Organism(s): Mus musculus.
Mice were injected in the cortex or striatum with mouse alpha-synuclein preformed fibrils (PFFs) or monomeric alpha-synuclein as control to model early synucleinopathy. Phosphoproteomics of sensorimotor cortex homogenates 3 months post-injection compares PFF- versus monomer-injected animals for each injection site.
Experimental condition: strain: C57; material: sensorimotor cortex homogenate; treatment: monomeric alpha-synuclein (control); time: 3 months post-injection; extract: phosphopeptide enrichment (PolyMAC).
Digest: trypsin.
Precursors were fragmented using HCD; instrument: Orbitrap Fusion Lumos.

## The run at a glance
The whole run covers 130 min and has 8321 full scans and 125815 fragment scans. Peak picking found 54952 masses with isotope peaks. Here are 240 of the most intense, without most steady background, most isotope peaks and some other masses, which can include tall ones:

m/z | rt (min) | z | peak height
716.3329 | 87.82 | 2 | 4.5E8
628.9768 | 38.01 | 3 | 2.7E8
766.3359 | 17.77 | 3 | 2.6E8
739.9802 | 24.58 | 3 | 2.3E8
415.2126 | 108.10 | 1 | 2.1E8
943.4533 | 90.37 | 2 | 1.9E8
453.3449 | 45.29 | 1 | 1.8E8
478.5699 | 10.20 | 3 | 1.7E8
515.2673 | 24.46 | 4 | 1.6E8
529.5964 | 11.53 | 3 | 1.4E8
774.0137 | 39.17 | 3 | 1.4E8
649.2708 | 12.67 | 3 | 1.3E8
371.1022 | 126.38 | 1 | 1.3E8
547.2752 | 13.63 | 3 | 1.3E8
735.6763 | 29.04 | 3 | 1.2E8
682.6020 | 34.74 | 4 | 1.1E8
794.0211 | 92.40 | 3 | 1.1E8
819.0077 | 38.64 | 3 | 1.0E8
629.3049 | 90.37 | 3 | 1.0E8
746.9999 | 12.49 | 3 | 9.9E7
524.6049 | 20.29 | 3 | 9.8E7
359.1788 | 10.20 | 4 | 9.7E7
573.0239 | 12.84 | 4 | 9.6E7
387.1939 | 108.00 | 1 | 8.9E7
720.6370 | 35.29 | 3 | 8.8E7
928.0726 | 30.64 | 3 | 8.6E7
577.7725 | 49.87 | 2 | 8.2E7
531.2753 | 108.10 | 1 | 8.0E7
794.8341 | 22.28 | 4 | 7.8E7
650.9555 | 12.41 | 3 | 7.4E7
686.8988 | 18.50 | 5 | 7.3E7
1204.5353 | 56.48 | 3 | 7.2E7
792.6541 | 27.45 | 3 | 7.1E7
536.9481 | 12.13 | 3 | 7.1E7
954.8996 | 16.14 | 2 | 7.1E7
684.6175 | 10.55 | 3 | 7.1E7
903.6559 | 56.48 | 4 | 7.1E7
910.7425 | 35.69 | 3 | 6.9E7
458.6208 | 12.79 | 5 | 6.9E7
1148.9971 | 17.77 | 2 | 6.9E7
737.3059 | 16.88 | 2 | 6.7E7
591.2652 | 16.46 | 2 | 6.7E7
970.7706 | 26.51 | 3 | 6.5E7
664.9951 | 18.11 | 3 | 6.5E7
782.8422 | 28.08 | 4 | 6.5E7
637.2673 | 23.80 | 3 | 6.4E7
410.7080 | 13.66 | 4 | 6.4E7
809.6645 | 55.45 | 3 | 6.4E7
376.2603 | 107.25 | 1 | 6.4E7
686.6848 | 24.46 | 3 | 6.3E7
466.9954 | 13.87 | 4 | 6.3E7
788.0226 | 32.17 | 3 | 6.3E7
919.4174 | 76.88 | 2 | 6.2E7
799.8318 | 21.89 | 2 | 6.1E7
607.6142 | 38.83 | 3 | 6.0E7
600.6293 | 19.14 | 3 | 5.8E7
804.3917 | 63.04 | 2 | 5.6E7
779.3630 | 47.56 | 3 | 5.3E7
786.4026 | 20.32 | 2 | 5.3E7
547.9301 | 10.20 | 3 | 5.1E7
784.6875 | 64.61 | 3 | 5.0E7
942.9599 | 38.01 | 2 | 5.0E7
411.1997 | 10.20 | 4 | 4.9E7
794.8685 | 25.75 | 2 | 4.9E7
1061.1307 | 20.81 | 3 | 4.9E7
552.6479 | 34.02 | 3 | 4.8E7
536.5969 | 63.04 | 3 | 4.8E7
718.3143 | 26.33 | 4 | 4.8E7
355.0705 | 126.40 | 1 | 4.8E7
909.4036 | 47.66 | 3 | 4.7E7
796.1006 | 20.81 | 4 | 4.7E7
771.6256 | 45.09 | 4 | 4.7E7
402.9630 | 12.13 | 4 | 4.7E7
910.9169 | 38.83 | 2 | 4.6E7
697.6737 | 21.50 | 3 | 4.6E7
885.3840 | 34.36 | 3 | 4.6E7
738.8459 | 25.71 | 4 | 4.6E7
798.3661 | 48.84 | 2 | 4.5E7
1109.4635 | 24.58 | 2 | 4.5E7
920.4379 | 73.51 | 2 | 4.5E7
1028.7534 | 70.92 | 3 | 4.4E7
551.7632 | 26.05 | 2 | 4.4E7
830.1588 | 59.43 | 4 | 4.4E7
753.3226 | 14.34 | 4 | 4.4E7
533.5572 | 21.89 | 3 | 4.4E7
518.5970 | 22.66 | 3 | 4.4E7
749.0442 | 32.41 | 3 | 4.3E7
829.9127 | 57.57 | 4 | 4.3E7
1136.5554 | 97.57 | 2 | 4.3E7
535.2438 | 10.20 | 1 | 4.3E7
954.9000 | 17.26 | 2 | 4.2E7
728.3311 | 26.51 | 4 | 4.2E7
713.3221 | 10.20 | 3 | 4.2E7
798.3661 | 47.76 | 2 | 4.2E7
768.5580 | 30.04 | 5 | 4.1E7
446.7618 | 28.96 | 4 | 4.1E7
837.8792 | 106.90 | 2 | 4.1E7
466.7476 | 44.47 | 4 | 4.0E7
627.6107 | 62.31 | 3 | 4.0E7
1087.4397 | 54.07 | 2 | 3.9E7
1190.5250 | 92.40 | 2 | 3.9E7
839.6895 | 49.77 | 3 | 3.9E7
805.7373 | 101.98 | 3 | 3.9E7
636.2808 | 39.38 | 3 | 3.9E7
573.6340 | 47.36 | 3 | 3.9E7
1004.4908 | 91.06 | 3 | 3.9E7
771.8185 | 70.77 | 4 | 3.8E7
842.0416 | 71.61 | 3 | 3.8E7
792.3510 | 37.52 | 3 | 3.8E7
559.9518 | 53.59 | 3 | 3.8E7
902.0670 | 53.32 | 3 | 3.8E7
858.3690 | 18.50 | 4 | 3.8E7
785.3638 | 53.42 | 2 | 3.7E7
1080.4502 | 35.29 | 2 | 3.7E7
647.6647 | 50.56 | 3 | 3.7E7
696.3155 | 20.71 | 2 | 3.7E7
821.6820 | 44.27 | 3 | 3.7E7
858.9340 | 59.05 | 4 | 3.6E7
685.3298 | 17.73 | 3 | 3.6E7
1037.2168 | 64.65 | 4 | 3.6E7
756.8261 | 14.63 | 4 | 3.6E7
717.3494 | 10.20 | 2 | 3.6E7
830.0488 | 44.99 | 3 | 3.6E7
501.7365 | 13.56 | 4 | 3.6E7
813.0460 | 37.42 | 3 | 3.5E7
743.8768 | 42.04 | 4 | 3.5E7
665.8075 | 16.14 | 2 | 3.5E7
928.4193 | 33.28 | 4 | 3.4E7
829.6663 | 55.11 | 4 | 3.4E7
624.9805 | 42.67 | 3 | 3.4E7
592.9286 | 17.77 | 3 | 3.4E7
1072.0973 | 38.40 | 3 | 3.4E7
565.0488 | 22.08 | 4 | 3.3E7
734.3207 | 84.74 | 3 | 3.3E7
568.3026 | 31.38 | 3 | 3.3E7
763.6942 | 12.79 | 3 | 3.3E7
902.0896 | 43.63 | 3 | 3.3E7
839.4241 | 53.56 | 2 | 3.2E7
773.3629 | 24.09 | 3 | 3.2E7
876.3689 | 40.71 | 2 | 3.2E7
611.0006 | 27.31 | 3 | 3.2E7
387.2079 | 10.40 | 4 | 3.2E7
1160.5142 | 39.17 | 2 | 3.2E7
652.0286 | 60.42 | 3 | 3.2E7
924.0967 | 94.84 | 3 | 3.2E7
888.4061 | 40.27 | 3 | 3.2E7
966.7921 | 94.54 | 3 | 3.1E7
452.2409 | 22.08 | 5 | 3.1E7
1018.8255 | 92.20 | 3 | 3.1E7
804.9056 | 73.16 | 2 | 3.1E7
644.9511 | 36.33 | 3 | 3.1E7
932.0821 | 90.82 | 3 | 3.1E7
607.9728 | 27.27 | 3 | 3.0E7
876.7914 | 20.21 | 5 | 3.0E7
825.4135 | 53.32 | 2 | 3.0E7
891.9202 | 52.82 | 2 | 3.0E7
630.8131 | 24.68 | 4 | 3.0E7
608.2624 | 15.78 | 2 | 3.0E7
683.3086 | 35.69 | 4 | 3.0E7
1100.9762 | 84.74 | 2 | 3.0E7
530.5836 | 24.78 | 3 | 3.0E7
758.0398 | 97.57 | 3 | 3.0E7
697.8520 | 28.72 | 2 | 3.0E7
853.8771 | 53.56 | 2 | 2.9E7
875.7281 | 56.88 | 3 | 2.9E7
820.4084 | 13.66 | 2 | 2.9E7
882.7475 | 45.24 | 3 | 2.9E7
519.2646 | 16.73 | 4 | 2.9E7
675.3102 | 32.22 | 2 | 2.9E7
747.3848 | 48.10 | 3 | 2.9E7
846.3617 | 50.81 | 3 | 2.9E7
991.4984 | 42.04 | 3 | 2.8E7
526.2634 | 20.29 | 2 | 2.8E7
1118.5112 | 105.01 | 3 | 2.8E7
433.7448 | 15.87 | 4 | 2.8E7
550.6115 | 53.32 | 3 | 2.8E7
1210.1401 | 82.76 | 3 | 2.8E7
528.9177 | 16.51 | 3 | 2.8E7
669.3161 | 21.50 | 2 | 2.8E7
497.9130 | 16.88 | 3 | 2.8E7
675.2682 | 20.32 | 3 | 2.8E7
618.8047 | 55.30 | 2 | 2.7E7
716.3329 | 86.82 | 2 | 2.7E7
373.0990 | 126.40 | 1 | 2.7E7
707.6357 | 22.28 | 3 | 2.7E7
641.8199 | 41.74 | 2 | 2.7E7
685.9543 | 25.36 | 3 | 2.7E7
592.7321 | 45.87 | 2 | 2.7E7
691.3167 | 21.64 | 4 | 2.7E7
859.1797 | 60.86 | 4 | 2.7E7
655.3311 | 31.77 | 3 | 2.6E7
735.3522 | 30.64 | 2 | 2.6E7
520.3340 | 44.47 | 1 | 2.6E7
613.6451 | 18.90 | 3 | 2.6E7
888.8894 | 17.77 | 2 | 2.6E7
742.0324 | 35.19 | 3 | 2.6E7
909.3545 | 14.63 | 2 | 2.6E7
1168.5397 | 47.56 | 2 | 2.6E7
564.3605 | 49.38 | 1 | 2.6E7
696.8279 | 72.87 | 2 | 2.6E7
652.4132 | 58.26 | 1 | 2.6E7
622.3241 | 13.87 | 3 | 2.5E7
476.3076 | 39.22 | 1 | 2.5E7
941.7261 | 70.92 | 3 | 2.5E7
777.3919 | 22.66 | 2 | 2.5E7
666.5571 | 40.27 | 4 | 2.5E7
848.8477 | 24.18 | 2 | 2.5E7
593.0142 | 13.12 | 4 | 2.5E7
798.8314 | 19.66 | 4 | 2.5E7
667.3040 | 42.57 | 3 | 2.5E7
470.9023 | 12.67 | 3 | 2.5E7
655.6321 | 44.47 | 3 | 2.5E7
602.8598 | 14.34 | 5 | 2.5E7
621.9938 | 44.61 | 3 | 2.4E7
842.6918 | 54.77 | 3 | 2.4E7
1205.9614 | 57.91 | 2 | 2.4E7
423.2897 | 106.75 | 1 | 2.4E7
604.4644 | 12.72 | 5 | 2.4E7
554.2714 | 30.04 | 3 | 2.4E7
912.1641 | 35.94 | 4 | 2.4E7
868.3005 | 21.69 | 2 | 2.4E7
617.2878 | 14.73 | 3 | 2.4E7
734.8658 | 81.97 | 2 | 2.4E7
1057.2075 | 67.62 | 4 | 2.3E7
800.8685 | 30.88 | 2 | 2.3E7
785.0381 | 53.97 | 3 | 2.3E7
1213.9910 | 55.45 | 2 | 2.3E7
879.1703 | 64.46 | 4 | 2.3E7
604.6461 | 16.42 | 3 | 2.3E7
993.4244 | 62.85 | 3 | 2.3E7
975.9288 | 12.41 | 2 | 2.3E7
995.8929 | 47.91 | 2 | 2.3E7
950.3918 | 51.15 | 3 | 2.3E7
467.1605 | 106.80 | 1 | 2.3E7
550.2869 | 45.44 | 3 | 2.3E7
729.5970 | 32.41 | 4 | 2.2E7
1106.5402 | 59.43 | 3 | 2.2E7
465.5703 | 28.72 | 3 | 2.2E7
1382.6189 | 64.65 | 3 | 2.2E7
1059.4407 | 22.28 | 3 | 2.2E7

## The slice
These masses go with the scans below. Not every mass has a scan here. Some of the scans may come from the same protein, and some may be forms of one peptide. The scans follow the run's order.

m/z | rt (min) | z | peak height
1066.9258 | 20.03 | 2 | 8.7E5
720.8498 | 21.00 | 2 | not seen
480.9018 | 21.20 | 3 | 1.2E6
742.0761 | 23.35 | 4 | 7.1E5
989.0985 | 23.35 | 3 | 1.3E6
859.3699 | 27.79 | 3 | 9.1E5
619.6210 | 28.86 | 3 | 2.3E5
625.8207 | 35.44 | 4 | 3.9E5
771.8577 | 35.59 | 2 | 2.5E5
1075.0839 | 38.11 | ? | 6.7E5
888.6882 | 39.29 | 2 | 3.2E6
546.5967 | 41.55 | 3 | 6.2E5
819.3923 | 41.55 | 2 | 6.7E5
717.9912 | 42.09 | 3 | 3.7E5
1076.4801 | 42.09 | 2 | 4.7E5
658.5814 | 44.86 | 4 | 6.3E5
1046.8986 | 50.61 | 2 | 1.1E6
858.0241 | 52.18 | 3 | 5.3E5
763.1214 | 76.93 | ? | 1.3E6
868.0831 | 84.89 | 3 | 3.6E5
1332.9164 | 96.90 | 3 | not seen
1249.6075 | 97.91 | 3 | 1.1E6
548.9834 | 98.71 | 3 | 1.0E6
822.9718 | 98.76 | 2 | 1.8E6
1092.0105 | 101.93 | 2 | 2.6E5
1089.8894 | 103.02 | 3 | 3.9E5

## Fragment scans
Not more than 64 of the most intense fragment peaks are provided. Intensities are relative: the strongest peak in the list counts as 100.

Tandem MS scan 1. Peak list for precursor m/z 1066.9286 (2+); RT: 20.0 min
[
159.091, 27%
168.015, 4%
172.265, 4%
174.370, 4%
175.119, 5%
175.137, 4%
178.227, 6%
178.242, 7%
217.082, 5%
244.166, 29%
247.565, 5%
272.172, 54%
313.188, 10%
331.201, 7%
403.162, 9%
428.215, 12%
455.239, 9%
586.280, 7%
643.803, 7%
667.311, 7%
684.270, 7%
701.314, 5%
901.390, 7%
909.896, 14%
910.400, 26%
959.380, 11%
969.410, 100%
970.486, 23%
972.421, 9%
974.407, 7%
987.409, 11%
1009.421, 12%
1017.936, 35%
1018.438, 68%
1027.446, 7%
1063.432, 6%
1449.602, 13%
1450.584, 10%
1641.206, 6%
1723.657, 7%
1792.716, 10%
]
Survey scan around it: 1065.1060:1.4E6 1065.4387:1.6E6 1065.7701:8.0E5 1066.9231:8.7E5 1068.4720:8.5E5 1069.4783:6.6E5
Putative IDs:
1) TDWSSGDASRPSSDSADS[+79.9663]PK: low
2) TDWSSGDASRPSSDS[+79.9663]ADSPK: very low
Matched peaks, taking the likeliest candidate: 1018.438 is precursor-98^2+i | 1017.936 is precursor-98^2 | 244.166 is y2 | 159.091 is imm. W | 910.400 is y18-98^2+i | 909.896 is y18-98^2 | 1449.602 is b14 | 428.215 is y4-98 | 313.188 is y3-98 | 972.421 is y10-98 | 403.162 is b3 | 586.280 is y6-98 | 684.270 is y6 | 643.803 is y13-98^2 | 1063.432 is b10 | 217.082 is b2 | 701.314 is y7-98

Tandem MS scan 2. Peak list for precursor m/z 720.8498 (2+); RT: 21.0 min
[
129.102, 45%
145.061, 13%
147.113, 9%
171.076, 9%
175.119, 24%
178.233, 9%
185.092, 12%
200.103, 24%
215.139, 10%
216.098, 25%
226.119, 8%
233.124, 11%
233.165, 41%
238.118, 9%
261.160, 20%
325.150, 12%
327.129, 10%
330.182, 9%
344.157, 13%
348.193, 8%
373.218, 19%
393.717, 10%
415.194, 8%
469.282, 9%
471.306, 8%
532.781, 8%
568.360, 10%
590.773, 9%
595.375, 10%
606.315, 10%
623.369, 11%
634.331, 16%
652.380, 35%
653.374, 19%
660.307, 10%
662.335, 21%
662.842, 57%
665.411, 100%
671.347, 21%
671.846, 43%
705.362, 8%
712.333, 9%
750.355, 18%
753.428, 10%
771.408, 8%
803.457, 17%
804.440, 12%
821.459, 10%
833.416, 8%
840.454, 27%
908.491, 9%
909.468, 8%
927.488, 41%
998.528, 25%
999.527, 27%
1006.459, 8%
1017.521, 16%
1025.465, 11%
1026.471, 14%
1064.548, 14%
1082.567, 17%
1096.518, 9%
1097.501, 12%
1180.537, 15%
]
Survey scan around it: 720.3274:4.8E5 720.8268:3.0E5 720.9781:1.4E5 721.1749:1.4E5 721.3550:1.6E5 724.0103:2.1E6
Putative IDs:
1) LFSSSSS[+79.9663]PPPAKR: moderate
2) LFSSSS[+79.9663]SPPPAKR: very low
Matched peaks, taking the likeliest candidate: 665.411 is y6 | 233.165 is a2 | 175.119 is y1 | 261.160 is b2 | 1082.567 is y11-98 | 1180.537 is y11 | 821.459 is y8-98 | 568.360 is y5 | 712.333 is precursor-17^2 | 590.773 is y11^2 | 908.491 is y9-98 | 330.182 is b3-18 | 471.306 is y4 | 348.193 is b3

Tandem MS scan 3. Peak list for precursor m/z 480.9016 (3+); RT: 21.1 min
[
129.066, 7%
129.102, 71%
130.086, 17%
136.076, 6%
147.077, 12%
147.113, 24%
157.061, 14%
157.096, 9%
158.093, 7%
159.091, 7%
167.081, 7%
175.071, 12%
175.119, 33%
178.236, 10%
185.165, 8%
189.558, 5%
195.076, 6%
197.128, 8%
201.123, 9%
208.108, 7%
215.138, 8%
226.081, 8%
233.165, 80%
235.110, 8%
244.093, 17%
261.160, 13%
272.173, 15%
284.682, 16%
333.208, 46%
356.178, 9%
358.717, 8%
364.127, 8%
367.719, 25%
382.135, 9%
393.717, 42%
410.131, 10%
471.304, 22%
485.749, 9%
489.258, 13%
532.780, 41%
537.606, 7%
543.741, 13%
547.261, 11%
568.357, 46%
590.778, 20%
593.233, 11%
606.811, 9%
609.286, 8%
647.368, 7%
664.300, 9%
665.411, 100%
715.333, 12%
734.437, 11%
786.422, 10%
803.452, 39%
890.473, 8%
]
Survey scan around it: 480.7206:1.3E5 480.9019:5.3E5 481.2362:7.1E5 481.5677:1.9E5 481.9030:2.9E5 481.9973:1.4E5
Putative IDs:
1) LFSSSSS[+79.9663]PPPAKR: high
Matched peaks: 665.411 is y6 | 233.165 is a2 | 568.357 is y5 | 333.208 is y6^2 | 175.119 is y1 | 367.719 is y7-98^2 | 471.304 is y4 | 590.778 is y11^2 | 284.682 is y5^2 | 157.061 is internal-SS-18 | 261.160 is b2 | 175.071 is internal-SS | 147.077 is internal-SS-28 | 734.437 is y7-98 | 547.261 is y10^2 | 664.300 is y12^2 | 235.110 is internal-FS | 609.286 is b6 | 158.093 is y1-17

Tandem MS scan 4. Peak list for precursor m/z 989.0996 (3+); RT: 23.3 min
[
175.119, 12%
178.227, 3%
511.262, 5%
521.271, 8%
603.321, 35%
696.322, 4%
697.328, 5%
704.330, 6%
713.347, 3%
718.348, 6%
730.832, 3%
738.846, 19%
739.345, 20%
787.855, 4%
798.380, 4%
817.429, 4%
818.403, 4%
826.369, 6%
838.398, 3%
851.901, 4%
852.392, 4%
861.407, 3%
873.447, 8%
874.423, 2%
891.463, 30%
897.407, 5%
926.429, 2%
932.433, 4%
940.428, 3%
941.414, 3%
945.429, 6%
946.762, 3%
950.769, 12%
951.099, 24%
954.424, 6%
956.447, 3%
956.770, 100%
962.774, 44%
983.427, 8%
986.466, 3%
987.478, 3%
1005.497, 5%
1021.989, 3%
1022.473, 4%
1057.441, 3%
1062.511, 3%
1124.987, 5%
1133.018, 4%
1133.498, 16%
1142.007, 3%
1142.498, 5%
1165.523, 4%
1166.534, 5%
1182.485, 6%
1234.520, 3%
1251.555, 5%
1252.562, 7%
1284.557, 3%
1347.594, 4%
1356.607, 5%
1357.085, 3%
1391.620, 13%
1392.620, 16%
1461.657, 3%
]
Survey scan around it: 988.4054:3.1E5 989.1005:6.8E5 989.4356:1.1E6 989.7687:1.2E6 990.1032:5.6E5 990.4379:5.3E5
Putative IDs:
1) RGPAEGEEAGPAERS[+79.9663]PEC[+57.0215]STVDGGSQVR: very high
Matched peaks: 603.321 is y6 | 739.345 is b15-98^2+i | 738.846 is b15-98^2 | 1392.620 is y13+i | 1391.620 is y13 | 175.119 is y1 | 983.427 is precursor-17^3 | 1252.562 is b13+i | 954.424 is b10 | 704.330 is b14^2 | 826.369 is b8 | 718.348 is y7 | 697.328 is b7 | 1251.555 is b13 | 1005.497 is y10 | 1166.534 is y11+i | 897.407 is b9 | 511.262 is b5 | 1165.523 is y11 | 696.322 is y13^2 | 851.901 is b17-98^2 | 730.832 is y14-98^2 | 987.478 is y10-18 | 956.447 is precursor-98^3 | 926.429 is a10

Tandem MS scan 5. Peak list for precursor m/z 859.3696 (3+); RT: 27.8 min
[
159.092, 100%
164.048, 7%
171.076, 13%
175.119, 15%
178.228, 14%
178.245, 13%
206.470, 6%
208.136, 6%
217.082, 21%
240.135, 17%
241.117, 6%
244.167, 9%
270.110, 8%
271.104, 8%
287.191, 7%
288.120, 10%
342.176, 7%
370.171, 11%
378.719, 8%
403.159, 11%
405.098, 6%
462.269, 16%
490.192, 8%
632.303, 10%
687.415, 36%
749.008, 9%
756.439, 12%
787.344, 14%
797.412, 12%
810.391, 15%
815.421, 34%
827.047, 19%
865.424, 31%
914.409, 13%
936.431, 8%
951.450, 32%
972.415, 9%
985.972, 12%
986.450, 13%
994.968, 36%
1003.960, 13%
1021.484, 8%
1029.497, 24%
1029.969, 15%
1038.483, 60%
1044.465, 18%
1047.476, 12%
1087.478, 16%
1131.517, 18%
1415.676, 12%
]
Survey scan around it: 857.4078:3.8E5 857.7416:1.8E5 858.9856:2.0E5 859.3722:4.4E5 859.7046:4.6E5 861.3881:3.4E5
Putative IDs:
1) TDWSSGDASRPSSDSADS[+79.9663]PKSSLR: high
Matched peaks: 159.092 is imm. W | 1038.483 is y21-98^2 | 994.968 is y20-98^2 | 687.415 is y6 | 951.450 is y19-98^2 | 865.424 is y17-98^2 | 217.082 is b2 | 1131.517 is y22-98^2 | 1087.478 is y21^2 | 462.269 is y4 | 175.119 is y1 | 787.344 is y22^3 | 914.409 is y17^2 | 1415.676 is y14-98 | 756.439 is y7-98 | 403.159 is b3 | 378.719 is y7-98^2 | 490.192 is b4

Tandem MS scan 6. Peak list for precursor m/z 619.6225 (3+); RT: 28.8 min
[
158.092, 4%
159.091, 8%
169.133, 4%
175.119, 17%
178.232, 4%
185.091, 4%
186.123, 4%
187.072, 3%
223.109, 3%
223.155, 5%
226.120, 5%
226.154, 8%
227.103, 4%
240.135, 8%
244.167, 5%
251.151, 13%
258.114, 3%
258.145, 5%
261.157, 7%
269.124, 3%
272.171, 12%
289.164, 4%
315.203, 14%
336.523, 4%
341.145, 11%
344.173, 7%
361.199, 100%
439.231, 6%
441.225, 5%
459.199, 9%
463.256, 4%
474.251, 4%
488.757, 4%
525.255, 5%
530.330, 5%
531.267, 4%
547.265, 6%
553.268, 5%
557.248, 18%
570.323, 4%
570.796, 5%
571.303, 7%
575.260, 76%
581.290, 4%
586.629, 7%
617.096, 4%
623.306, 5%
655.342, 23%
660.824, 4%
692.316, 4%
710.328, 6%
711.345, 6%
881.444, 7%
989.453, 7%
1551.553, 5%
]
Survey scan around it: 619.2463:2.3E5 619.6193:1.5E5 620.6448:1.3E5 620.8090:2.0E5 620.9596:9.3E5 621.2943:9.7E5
Putative IDs:
1) HLSTPSSVS[+79.9663]PEPQDPAK: moderate
2) HLSTPSS[+79.9663]VSPEPQDPAK: very low
Matched peaks, taking the likeliest candidate: 655.342 is y6 | 315.203 is y3 | 251.151 is b2 | 881.444 is y8 | 439.231 is b4 | 711.345 is y14-98^2 | 223.155 is a2 | 441.225 is y8^2 | 660.824 is y13-98^2

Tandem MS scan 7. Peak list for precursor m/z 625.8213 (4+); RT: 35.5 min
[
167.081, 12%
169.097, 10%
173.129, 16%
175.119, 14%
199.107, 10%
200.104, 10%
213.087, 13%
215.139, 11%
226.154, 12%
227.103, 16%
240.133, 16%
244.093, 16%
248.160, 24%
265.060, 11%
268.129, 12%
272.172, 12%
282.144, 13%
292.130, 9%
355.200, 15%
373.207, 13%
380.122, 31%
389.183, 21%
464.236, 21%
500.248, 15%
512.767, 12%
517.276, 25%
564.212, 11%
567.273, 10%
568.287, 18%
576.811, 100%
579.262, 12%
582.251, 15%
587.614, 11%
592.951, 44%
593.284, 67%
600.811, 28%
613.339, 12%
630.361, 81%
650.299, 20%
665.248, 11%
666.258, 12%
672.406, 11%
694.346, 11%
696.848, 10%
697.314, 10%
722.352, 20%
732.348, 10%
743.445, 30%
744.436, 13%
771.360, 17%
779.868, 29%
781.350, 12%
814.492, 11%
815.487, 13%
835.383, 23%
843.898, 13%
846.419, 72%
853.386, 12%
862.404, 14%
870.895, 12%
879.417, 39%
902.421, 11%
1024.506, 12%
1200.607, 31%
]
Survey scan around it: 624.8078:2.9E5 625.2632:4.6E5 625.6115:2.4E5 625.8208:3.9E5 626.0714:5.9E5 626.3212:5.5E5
Putative IDs:
1) KPYQLIAQDNEPEKPVADSETK: very high
Matched peaks: 630.361 is b5 | 846.419 is y8 | 879.417 is y16^2 | 1200.607 is y11 | 743.445 is b6 | 779.868 is y14^2 | 600.811 is y11^2 | 517.276 is b4 | 248.160 is y2 | 835.383 is y15-17^2 | 464.236 is y4 | 389.183 is internal-PYQ | 722.352 is y13^2 | 650.299 is y6 | 771.360 is y14-17^2 | 244.093 is internal-QD | 227.103 is internal-EP | 355.200 is internal-PEK | 500.248 is b4-17 | 843.898 is y15^2 | 579.262 is y5 | 870.895 is y16-17^2 | 226.154 is b2 | 613.339 is b5-17 | 814.492 is b7 | 199.107 is internal-EP-28 | 200.104 is internal-AQ | 732.348 is y7-17 | 292.130 is internal-YQ

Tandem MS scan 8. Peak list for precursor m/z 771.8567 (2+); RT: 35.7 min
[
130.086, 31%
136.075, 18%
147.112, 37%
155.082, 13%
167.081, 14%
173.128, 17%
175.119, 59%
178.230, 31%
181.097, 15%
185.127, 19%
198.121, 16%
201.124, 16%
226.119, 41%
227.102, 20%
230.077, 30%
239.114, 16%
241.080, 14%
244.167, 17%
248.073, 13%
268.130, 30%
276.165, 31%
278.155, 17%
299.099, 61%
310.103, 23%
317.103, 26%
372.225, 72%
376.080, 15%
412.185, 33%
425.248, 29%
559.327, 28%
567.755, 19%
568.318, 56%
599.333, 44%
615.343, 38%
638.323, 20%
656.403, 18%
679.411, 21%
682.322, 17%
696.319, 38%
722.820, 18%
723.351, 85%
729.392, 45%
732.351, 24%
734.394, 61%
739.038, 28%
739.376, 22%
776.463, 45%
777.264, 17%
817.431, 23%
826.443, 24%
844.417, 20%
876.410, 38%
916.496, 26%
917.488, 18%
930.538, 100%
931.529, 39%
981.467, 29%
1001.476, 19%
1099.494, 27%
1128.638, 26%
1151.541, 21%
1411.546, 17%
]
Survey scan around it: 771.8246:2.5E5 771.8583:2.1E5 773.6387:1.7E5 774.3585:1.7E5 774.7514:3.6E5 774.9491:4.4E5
Putative IDs:
1) C[+57.0215]SS[+79.9663]PTPGPPPLPQK: high
Matched peaks: 930.538 is y9 | 372.225 is y3 | 776.463 is y7 | 599.333 is y12-98^2 | 147.112 is y1 | 130.086 is y1-17 | 1128.638 is y11 | 679.411 is y6

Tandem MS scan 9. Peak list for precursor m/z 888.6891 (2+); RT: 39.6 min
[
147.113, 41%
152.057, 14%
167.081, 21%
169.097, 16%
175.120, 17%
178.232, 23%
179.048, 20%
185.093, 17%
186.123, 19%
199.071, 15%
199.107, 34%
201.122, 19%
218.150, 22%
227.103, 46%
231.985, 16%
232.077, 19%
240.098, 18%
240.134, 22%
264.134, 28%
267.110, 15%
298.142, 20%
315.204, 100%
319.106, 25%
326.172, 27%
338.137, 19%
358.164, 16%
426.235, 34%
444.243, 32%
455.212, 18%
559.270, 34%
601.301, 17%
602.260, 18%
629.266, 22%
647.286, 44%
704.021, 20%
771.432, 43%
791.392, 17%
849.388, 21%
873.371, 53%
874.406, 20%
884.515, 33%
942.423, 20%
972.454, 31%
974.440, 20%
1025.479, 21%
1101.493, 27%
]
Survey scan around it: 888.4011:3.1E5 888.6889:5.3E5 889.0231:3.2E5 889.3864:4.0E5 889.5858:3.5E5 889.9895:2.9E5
Putative IDs: none found

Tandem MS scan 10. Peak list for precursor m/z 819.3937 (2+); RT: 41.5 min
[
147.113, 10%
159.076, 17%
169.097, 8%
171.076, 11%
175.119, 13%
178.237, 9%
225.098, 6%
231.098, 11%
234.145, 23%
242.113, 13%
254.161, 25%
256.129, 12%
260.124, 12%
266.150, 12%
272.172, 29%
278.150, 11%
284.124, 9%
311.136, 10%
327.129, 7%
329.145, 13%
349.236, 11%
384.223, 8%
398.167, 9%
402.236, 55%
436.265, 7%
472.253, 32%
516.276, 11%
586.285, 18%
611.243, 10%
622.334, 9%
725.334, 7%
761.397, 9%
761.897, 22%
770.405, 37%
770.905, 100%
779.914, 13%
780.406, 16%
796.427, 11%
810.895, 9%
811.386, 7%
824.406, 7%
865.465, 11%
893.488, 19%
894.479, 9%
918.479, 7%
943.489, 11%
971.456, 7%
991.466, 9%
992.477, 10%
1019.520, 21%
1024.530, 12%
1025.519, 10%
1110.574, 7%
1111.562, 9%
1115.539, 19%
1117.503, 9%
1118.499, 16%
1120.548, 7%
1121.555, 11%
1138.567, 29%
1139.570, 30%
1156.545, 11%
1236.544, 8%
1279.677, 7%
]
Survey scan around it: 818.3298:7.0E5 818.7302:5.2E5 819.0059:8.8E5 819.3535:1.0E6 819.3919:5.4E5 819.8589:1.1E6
Putative IDs:
1) RPIS[+79.9663]ADSAIMNPASK: very high
Matched peaks: 402.236 is y4 | 770.405 is precursor-98^2 | 1139.570 is b11-98+i | 1138.567 is b11-98 | 254.161 is b2 | 234.145 is y2 | 893.488 is b9-98 | 780.406 is b8-98 | 1024.530 is b10-98 | 256.129 is internal-PAS | 349.236 is b3-18 | 516.276 is y5 | 147.113 is y1 | 992.477 is b9+i | 622.334 is b6-98 | 991.466 is b9 | 1236.544 is b11 | 384.223 is y4-18 | 918.479 is y9 | 436.265 is b4-98

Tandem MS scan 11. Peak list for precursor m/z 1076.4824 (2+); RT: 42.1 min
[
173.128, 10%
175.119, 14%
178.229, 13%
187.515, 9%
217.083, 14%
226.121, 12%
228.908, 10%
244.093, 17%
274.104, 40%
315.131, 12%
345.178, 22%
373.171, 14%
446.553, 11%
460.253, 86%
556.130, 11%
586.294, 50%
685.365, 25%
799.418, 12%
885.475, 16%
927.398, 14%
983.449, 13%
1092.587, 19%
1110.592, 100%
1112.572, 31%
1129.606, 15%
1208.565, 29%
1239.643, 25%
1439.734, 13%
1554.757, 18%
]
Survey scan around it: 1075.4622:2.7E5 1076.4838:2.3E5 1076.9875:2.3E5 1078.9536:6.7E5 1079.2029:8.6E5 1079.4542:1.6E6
Putative IDs:
1) SEGVQDAQEPQSLVGS[+79.9663]PSTR: very high
Matched peaks: 1110.592 is y11-98 | 460.253 is y4 | 586.294 is y6-98 | 274.104 is b3 | 1208.565 is y11 | 685.365 is y7-98 | 1239.643 is y12-98 | 345.178 is a4 | 244.093 is internal-QD | 885.475 is y9-98 | 373.171 is b4 | 217.083 is b2 | 175.119 is y1 | 983.449 is y9 | 315.131 is internal-QDA | 226.121 is internal-PQ

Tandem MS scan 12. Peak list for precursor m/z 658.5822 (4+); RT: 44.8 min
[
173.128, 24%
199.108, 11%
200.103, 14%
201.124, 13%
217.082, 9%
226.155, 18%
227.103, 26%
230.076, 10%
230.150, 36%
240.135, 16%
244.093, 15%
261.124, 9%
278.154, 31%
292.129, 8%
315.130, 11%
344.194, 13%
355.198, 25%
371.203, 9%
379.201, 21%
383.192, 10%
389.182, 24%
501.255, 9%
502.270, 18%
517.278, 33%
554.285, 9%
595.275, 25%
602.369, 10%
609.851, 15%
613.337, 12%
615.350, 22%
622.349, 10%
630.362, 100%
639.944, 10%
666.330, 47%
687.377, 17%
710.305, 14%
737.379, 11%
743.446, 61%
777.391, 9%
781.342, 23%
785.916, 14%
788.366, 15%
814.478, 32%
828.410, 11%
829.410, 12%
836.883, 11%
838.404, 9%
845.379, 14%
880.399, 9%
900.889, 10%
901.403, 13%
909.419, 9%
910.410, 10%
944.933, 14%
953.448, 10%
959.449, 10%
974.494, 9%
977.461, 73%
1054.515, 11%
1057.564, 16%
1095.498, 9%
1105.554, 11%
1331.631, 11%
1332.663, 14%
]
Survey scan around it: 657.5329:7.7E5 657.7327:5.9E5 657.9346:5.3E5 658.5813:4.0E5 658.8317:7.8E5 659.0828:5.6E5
Against scan 7, the neutral mass is about 131.04 Da heavier. Recurring here: scan 7's b2, b4, b5, b6 and b7. Moved by the same mass: scan 7's y2 to 379.201 (y3 here), y4 to 595.275 (y5 here), y5 to 710.305 (y6 here), y6 to 781.342 (y7 here), y8 to 977.461 (y9 here).
Putative IDs:
1) KPYQLIAQDNEPEKPVADSETKM: very high
Matched peaks: 630.362 is b5 | 977.461 is y9 | 743.446 is b6 | 666.330 is y12^2 | 230.150 is internal-TK | 517.278 is b4 | 814.478 is b7 | 278.154 is y2 | 227.103 is internal-EP | 355.198 is internal-PEK | 595.275 is y5 | 389.182 is internal-PYQ | 781.342 is y7 | 615.350 is internal-PYQLI | 379.201 is y3 | 502.270 is internal-PYQL | 226.155 is b2 | 1057.564 is b9 | 244.093 is internal-QD | 845.379 is y15^2 | 200.103 is internal-AQ | 710.305 is y6 | 944.933 is y17^2 | 613.337 is b5-17 | 1105.554 is y10 | 1331.631 is y12 | 315.130 is internal-AQD | 836.883 is y15-17^2 | 199.108 is internal-EP-28 | 230.076 is internal-DN | 602.369 is a5 | 959.449 is y9-18 | 900.889 is y16-17^2 | 383.192 is internal-PVAD | 371.203 is b3-18 | 909.419 is y16^2 | 880.399 is y8 | 261.124 is y2-17 | 217.082 is internal-SE | 292.129 is internal-YQ

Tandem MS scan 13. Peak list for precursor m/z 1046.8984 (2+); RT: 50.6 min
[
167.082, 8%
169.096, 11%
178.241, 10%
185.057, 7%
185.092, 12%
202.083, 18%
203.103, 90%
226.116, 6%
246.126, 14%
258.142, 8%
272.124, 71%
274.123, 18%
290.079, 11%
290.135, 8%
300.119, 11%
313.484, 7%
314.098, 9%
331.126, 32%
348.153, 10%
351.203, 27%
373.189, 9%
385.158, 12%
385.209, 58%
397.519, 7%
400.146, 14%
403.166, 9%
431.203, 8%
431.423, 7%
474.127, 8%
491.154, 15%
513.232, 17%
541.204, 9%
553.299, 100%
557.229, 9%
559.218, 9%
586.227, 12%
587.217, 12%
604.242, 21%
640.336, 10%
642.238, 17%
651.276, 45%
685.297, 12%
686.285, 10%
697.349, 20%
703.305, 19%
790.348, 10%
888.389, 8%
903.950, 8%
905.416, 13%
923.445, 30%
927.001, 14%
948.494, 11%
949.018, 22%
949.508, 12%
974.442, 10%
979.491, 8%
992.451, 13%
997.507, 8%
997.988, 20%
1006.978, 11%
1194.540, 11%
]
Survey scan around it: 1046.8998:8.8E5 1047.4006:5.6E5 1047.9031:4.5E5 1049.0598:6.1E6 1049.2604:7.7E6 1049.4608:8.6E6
Putative IDs:
1) SNEC[+57.0215]LVSDS[+79.9663]PEGSPALS[+79.9663]PS: very high
Matched peaks: 553.299 is y6-98 | 203.103 is y2 | 272.124 is y3-98 | 385.209 is y4-98 | 651.276 is y6 | 331.126 is b3 | 923.445 is y10-98 | 604.242 is b5 | 697.349 is y8-98 | 703.305 is b6 | 202.083 is b2 | 274.123 is internal-C[+57.0215]L | 491.154 is b4 | 246.126 is internal-C[+57.0215]L-28 | 685.297 is b6-18 | 185.092 is y2-18 | 587.217 is b5-17 | 586.227 is b5-18 | 290.079 is internal-EC[+57.0215] | 169.096 is internal-PA | 640.336 is y7-98 | 686.285 is b6-17 | 790.348 is b7 | 314.098 is b3-17 | 373.189 is internal-C[+57.0215]LV | 403.166 is internal-EC[+57.0215]L | 474.127 is b4-17 | 185.057 is b2-17

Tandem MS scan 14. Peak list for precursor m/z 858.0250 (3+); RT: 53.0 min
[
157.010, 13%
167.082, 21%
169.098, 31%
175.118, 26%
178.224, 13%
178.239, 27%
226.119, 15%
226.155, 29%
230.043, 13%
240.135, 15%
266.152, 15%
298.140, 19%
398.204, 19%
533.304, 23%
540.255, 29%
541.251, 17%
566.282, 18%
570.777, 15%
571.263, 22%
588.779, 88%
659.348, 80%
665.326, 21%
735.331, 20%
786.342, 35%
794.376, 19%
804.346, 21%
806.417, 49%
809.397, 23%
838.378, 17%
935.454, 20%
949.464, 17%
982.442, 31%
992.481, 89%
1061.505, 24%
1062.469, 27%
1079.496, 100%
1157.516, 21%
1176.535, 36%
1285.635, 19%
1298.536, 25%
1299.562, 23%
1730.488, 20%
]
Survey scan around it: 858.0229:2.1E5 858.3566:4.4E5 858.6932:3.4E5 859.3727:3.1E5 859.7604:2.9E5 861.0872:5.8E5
Putative IDs:
1) KPGDGDSFYS[+79.9663]DFPPGGSTNSASSSK: moderate
2) KPGDGDS[+79.9663]FYSDFPPGGSTNSASSSK: very low
Matched peaks, taking the likeliest candidate: 1079.496 is y12 | 588.779 is y13^2 | 1176.535 is y13 | 786.342 is b8-18 | 982.442 is y11 | 540.255 is y12^2 | 226.155 is b2 | 1062.469 is y12-17 | 1298.536 is b12-98 | 1061.505 is y12-18 | 804.346 is b8 | 398.204 is b4 | 566.282 is y6 | 266.152 is b3-17

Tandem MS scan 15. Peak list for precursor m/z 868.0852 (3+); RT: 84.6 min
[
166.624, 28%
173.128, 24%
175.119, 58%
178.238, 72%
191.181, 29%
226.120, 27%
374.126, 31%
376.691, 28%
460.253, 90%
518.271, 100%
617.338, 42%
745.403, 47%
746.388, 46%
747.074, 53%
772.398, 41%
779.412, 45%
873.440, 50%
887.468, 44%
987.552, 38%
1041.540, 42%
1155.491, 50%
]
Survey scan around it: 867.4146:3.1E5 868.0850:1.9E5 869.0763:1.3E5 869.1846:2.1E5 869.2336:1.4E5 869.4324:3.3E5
Putative IDs:
1) TC[+57.0215]FS[+79.9663]PNRVIGLSSDLQQVGGASAR as its M+2 isotope: moderate
2) T[+79.9663]C[+57.0215]FSPNRVIGLSSDLQQVGGASAR as its M+2 isotope: very low
Matched peaks, taking the likeliest candidate: 518.271 is y6 | 175.119 is y1 | 873.440 is y9 | 1155.491 is b9 | 745.403 is y8 | 617.338 is y7

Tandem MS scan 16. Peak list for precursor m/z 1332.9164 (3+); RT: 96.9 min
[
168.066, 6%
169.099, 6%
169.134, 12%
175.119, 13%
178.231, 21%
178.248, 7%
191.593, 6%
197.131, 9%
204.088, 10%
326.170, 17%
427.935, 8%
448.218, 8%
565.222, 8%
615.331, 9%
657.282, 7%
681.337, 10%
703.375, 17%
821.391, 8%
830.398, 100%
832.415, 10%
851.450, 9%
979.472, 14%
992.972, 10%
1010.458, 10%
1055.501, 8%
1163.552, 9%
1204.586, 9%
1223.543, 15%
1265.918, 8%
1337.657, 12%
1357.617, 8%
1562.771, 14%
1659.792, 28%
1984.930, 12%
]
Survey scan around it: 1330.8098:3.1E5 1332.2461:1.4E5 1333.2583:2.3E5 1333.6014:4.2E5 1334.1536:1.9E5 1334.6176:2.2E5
Putative IDs:
1) SNTDSAMVLEEGS[+79.9663]PGETQVPVEPPELEDFEAALGTDR: very low
2) S[+79.9663]NTDSAMVLEEGSPGETQVPVEPPELEDFEAALGTDR: very low
3) SNTDS[+79.9663]AMVLEEGSPGETQVPVEPPELEDFEAALGTDR: very low
4) SNT[+79.9663]DSAMVLEEGSPGETQVPVEPPELEDFEAALGTDR: very low
Matched peaks, taking the likeliest candidate: 830.398 is y15^2 | 1659.792 is y15 | 326.170 is internal-PVE | 703.375 is y7 | 1223.543 is y11 | 979.472 is y9 | 175.119 is y1 | 1984.930 is y18 | 832.415 is y8 | 992.972 is y18^2 | 448.218 is y4 | 821.391 is y15-18^2

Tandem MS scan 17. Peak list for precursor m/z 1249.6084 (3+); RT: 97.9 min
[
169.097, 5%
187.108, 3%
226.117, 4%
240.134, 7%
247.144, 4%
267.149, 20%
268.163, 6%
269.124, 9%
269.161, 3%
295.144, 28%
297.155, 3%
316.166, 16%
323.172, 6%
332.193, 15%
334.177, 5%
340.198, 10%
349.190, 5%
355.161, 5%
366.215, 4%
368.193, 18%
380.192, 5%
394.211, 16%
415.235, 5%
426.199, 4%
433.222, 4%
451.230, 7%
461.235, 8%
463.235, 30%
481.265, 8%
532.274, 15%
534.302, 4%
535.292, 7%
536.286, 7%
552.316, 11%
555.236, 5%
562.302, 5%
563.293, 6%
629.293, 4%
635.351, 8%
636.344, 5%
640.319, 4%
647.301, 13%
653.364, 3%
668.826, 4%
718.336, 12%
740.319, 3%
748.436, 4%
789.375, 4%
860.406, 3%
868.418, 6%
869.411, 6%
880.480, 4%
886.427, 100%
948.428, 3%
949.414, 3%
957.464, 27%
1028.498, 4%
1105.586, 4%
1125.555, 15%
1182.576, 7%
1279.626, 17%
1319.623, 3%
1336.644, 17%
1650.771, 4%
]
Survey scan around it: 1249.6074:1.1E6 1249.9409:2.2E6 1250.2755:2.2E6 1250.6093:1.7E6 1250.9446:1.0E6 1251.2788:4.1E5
Putative IDs:
1) FFVSVPGNVLATLNGSVLDS[+79.9663]PSEGPGPAAPAADAEGQK: moderate
2) FFVSVPGNVLATLNGS[+79.9663]VLDSPSEGPGPAAPAADAEGQK: very low
3) FFVSVPGNVLAT[+79.9663]LNGSVLDSPSEGPGPAAPAADAEGQK: very low
Matched peaks, taking the likeliest candidate: 886.427 is y9 | 463.235 is b4-18 | 295.144 is b2 | 957.464 is y10 | 267.149 is a2 | 368.193 is internal-VPGN | 1336.644 is y15 | 1279.626 is y14 | 394.211 is b3 | 316.166 is internal-FVS-18 | 532.274 is y5 | 332.193 is y3 | 1125.555 is y12 | 647.301 is y6 | 718.336 is y7 | 552.316 is internal-PGNVLA | 269.124 is internal-PGN | 461.235 is y4 | 1182.576 is y13 | 240.134 is internal-PAA | 323.172 is internal-PGPA | 868.418 is y9-18 | 334.177 is internal-FVS | 355.161 is internal-PAAD | 562.302 is b5-18 | 169.097 is internal-PA | 640.319 is y14^2 | 426.199 is internal-PAADA | 668.826 is y15^2 | 1028.498 is y11 | 789.375 is y8 | 366.215 is a3 | 226.117 is internal-GPA | 629.293 is y6-18 | 247.144 is internal-FV | 297.155 is internal-GPAA | 187.108 is internal-VS | 1319.623 is y15-17

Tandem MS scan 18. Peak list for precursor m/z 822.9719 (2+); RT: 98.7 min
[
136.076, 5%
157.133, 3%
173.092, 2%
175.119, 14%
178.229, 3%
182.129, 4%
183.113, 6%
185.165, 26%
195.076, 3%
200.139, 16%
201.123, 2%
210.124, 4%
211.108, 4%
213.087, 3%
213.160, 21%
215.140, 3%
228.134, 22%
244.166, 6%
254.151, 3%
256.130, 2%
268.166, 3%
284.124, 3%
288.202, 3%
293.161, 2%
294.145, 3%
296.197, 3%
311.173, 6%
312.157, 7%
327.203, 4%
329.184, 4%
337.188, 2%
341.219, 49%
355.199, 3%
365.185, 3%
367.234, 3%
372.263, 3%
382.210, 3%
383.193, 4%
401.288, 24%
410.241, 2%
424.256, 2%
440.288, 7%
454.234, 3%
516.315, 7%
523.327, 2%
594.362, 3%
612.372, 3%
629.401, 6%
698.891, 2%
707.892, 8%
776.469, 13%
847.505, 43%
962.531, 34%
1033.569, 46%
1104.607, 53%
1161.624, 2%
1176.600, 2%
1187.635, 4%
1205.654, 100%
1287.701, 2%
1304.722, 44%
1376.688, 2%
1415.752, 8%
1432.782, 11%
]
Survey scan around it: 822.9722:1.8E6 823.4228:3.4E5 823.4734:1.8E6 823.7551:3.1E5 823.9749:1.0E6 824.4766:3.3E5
Putative IDs:
1) IVQVTAADAFLDLIR: very high
Matched peaks: 1205.654 is y11 | 1104.607 is y10 | 341.219 is b3 | 1033.569 is y9 | 1304.722 is y12 | 847.505 is y7 | 962.531 is y8 | 185.165 is a2 | 401.288 is y3 | 228.134 is internal-VQ | 213.160 is b2 | 200.139 is internal-VQ-28 | 175.119 is y1 | 776.469 is y6 | 1432.782 is y13 | 707.892 is y13-18^2 | 1415.752 is y13-17 | 516.315 is y4 | 440.288 is b4 | 311.173 is internal-QVT-18 | 629.401 is y5 | 183.113 is internal-VT-18 | 1187.635 is y11-18 | 327.203 is internal-VQV | 329.184 is internal-QVT | 594.362 is b6-18 | 288.202 is y2 | 612.372 is b6 | 523.327 is b5-18 | 1287.701 is y12-17 | 201.123 is internal-VT | 173.092 is internal-TA | 424.256 is y7^2

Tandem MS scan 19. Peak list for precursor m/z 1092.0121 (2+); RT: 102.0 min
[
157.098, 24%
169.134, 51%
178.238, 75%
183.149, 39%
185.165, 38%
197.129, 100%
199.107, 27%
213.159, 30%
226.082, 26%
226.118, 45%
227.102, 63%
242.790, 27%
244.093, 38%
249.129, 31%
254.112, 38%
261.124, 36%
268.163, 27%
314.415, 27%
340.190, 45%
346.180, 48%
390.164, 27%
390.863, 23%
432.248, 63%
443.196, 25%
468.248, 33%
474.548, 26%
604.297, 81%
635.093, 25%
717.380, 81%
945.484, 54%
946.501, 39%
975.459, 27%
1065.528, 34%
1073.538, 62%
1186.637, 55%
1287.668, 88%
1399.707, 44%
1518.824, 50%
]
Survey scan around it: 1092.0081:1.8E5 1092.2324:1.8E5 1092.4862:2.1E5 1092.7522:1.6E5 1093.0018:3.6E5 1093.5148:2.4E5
Putative IDs:
1) SSSS[+79.9663]PELQTLQDILGDLGDK: very low
2) S[+79.9663]SSSPELQTLQDILGDLGDK: very low
3) SSS[+79.9663]SPELQTLQDILGDLGDK: very low
4) SS[+79.9663]SSPELQTLQDILGDLGDK: very low
Matched peaks, taking the likeliest candidate: 1287.668 is y12 | 604.297 is y6 | 717.380 is y7 | 432.248 is y4 | 1073.538 is y10 | 1186.637 is y11 | 945.484 is y9 | 340.190 is internal-PEL | 244.093 is b3-18 | 468.248 is internal-PELQ

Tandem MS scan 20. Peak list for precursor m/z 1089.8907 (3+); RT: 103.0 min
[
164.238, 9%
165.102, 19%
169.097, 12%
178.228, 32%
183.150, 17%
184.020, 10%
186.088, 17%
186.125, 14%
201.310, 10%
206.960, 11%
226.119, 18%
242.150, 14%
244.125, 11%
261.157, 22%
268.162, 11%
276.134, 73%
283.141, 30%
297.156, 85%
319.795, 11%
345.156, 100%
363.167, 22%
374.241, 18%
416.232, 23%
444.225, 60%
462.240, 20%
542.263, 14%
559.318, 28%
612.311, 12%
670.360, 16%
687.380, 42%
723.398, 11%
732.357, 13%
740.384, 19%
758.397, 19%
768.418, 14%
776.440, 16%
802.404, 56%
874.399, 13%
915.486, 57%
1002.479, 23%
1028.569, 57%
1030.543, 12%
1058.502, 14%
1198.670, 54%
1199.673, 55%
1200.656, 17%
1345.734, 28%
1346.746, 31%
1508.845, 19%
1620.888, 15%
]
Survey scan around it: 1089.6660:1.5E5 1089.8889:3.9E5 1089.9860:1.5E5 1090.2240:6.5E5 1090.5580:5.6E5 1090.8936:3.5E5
Putative IDs:
1) FQSVPAQPGQTS[+79.9663]PLLQYFGILLDQGQLNK: moderate
2) FQSVPAQPGQT[+79.9663]SPLLQYFGILLDQGQLNK: very low
3) FQSVPAQPGQTSPLLQY[+79.9663]FGILLDQGQLNK: very low
Matched peaks, taking the likeliest candidate: 345.156 is b3-18 | 297.156 is internal-PAQ | 276.134 is b2 | 444.225 is b4-18 | 915.486 is y8 | 1028.569 is y9 | 802.404 is y7 | 1199.673 is y11+i | 1198.670 is y11 | 687.380 is y6 | 1346.746 is y12+i | 283.141 is internal-QPG | 559.318 is y5 | 1345.734 is y12 | 261.157 is y2 | 363.167 is b3 | 462.240 is b4 | 758.397 is b7 | 740.384 is b7-18 | 226.119 is internal-QP | 374.241 is y3 | 186.088 is internal-GQ | 670.360 is y6-17 | 542.263 is b5-17 | 242.150 is internal-LQ | 612.311 is b6-18 | 169.097 is internal-PA | 244.125 is y2-17

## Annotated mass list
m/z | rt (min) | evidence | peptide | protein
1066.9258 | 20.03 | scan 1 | TDWSSGDASRPSSDSADS[+79.9663]PK (site uncertain) | Arhgef12
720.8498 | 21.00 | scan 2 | LFSSSSS[+79.9663]PPPAKR (site uncertain) | Mapk8ip3
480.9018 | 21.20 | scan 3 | LFSSSSS[+79.9663]PPPAKR | Mapk8ip3
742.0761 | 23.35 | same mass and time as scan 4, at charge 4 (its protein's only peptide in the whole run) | RGPAEGEEAGPAERS[+79.9663]PEC[+57.0215]STVDGGSQVR | Ppp1r12c (rests on one peptide)
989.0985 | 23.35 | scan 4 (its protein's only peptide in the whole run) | RGPAEGEEAGPAERS[+79.9663]PEC[+57.0215]STVDGGSQVR | Ppp1r12c (rests on one peptide)
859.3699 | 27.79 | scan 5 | TDWSSGDASRPSSDSADS[+79.9663]PKSSLR | Arhgef12
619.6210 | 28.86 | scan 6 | HLSTPSSVS[+79.9663]PEPQDPAK (site uncertain) | Arhgef12
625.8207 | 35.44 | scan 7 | KPYQLIAQDNEPEKPVADSETK | Slc1a3
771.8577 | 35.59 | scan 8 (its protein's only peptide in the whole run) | C[+57.0215]SS[+79.9663]PTPGPPPLPQK | Ppfibp2 (rests on one peptide)
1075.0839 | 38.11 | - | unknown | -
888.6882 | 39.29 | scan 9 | unknown | -
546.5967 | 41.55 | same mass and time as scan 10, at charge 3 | RPIS[+79.9663]ADSAIMNPASK | Cltc
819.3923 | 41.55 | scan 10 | RPIS[+79.9663]ADSAIMNPASK | Cltc
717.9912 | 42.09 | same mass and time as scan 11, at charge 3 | SEGVQDAQEPQSLVGS[+79.9663]PSTR | Arhgef12
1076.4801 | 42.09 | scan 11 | SEGVQDAQEPQSLVGS[+79.9663]PSTR | Arhgef12
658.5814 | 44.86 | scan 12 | KPYQLIAQDNEPEKPVADSETKM | Slc1a3
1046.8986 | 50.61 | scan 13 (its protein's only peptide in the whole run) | SNEC[+57.0215]LVSDS[+79.9663]PEGSPALS[+79.9663]PS | Rundc3a (rests on one peptide)
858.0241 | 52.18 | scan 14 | KPGDGDSFYS[+79.9663]DFPPGGSTNSASSSK (site uncertain) | Adam22
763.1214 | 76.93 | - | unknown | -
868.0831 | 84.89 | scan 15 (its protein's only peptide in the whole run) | TC[+57.0215]FS[+79.9663]PNRVIGLSSDLQQVGGASAR as its M+2 isotope (site uncertain) | Eif3f (rests on one peptide)
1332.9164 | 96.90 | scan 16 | SNTDSAMVLEEGS[+79.9663]PGETQVPVEPPELEDFEAALGTDR (only a guess) | a variant or close relative of Tsc2, if the peptide is right
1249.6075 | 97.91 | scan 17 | FFVSVPGNVLATLNGSVLDS[+79.9663]PSEGPGPAAPAADAEGQK (site uncertain) | Mapk8ip3
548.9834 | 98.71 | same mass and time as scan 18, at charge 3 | IVQVTAADAFLDLIR | Slc1a3
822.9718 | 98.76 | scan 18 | IVQVTAADAFLDLIR | Slc1a3
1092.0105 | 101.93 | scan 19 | SSSS[+79.9663]PELQTLQDILGDLGDK (site uncertain) | Tsc2
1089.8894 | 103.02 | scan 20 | FQSVPAQPGQTS[+79.9663]PLLQYFGILLDQGQLNK (site uncertain) | Cltc

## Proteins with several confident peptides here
- Scans 1, 5, 6 and 11: 4 peptides of Rho guanine nucleotide exchange factor 12 (Arhgef12, F8VQN6). These scans cover residues 292-315, 327-346 and 630-646 of its 1544 residues.
- Scans 2, 3 and 17: 2 peptides of C-Jun-amino-terminal kinase-interacting protein 3 (Mapk8ip3, Q9ESN9). These scans cover residues 580-592 and 1242-1279 of its 1337 residues.
- Scans 7, 12 and 18: 3 peptides of Excitatory amino acid transporter 1 (Slc1a3, P56564). These scans cover residues 161-175 and 521-543 of its 543 residues.
- Scans 10 and 20: 2 peptides of Clathrin heavy chain 1 (Cltc, Q68FD5). These scans cover residues 64-78 and 401-429 of its 1675 residues.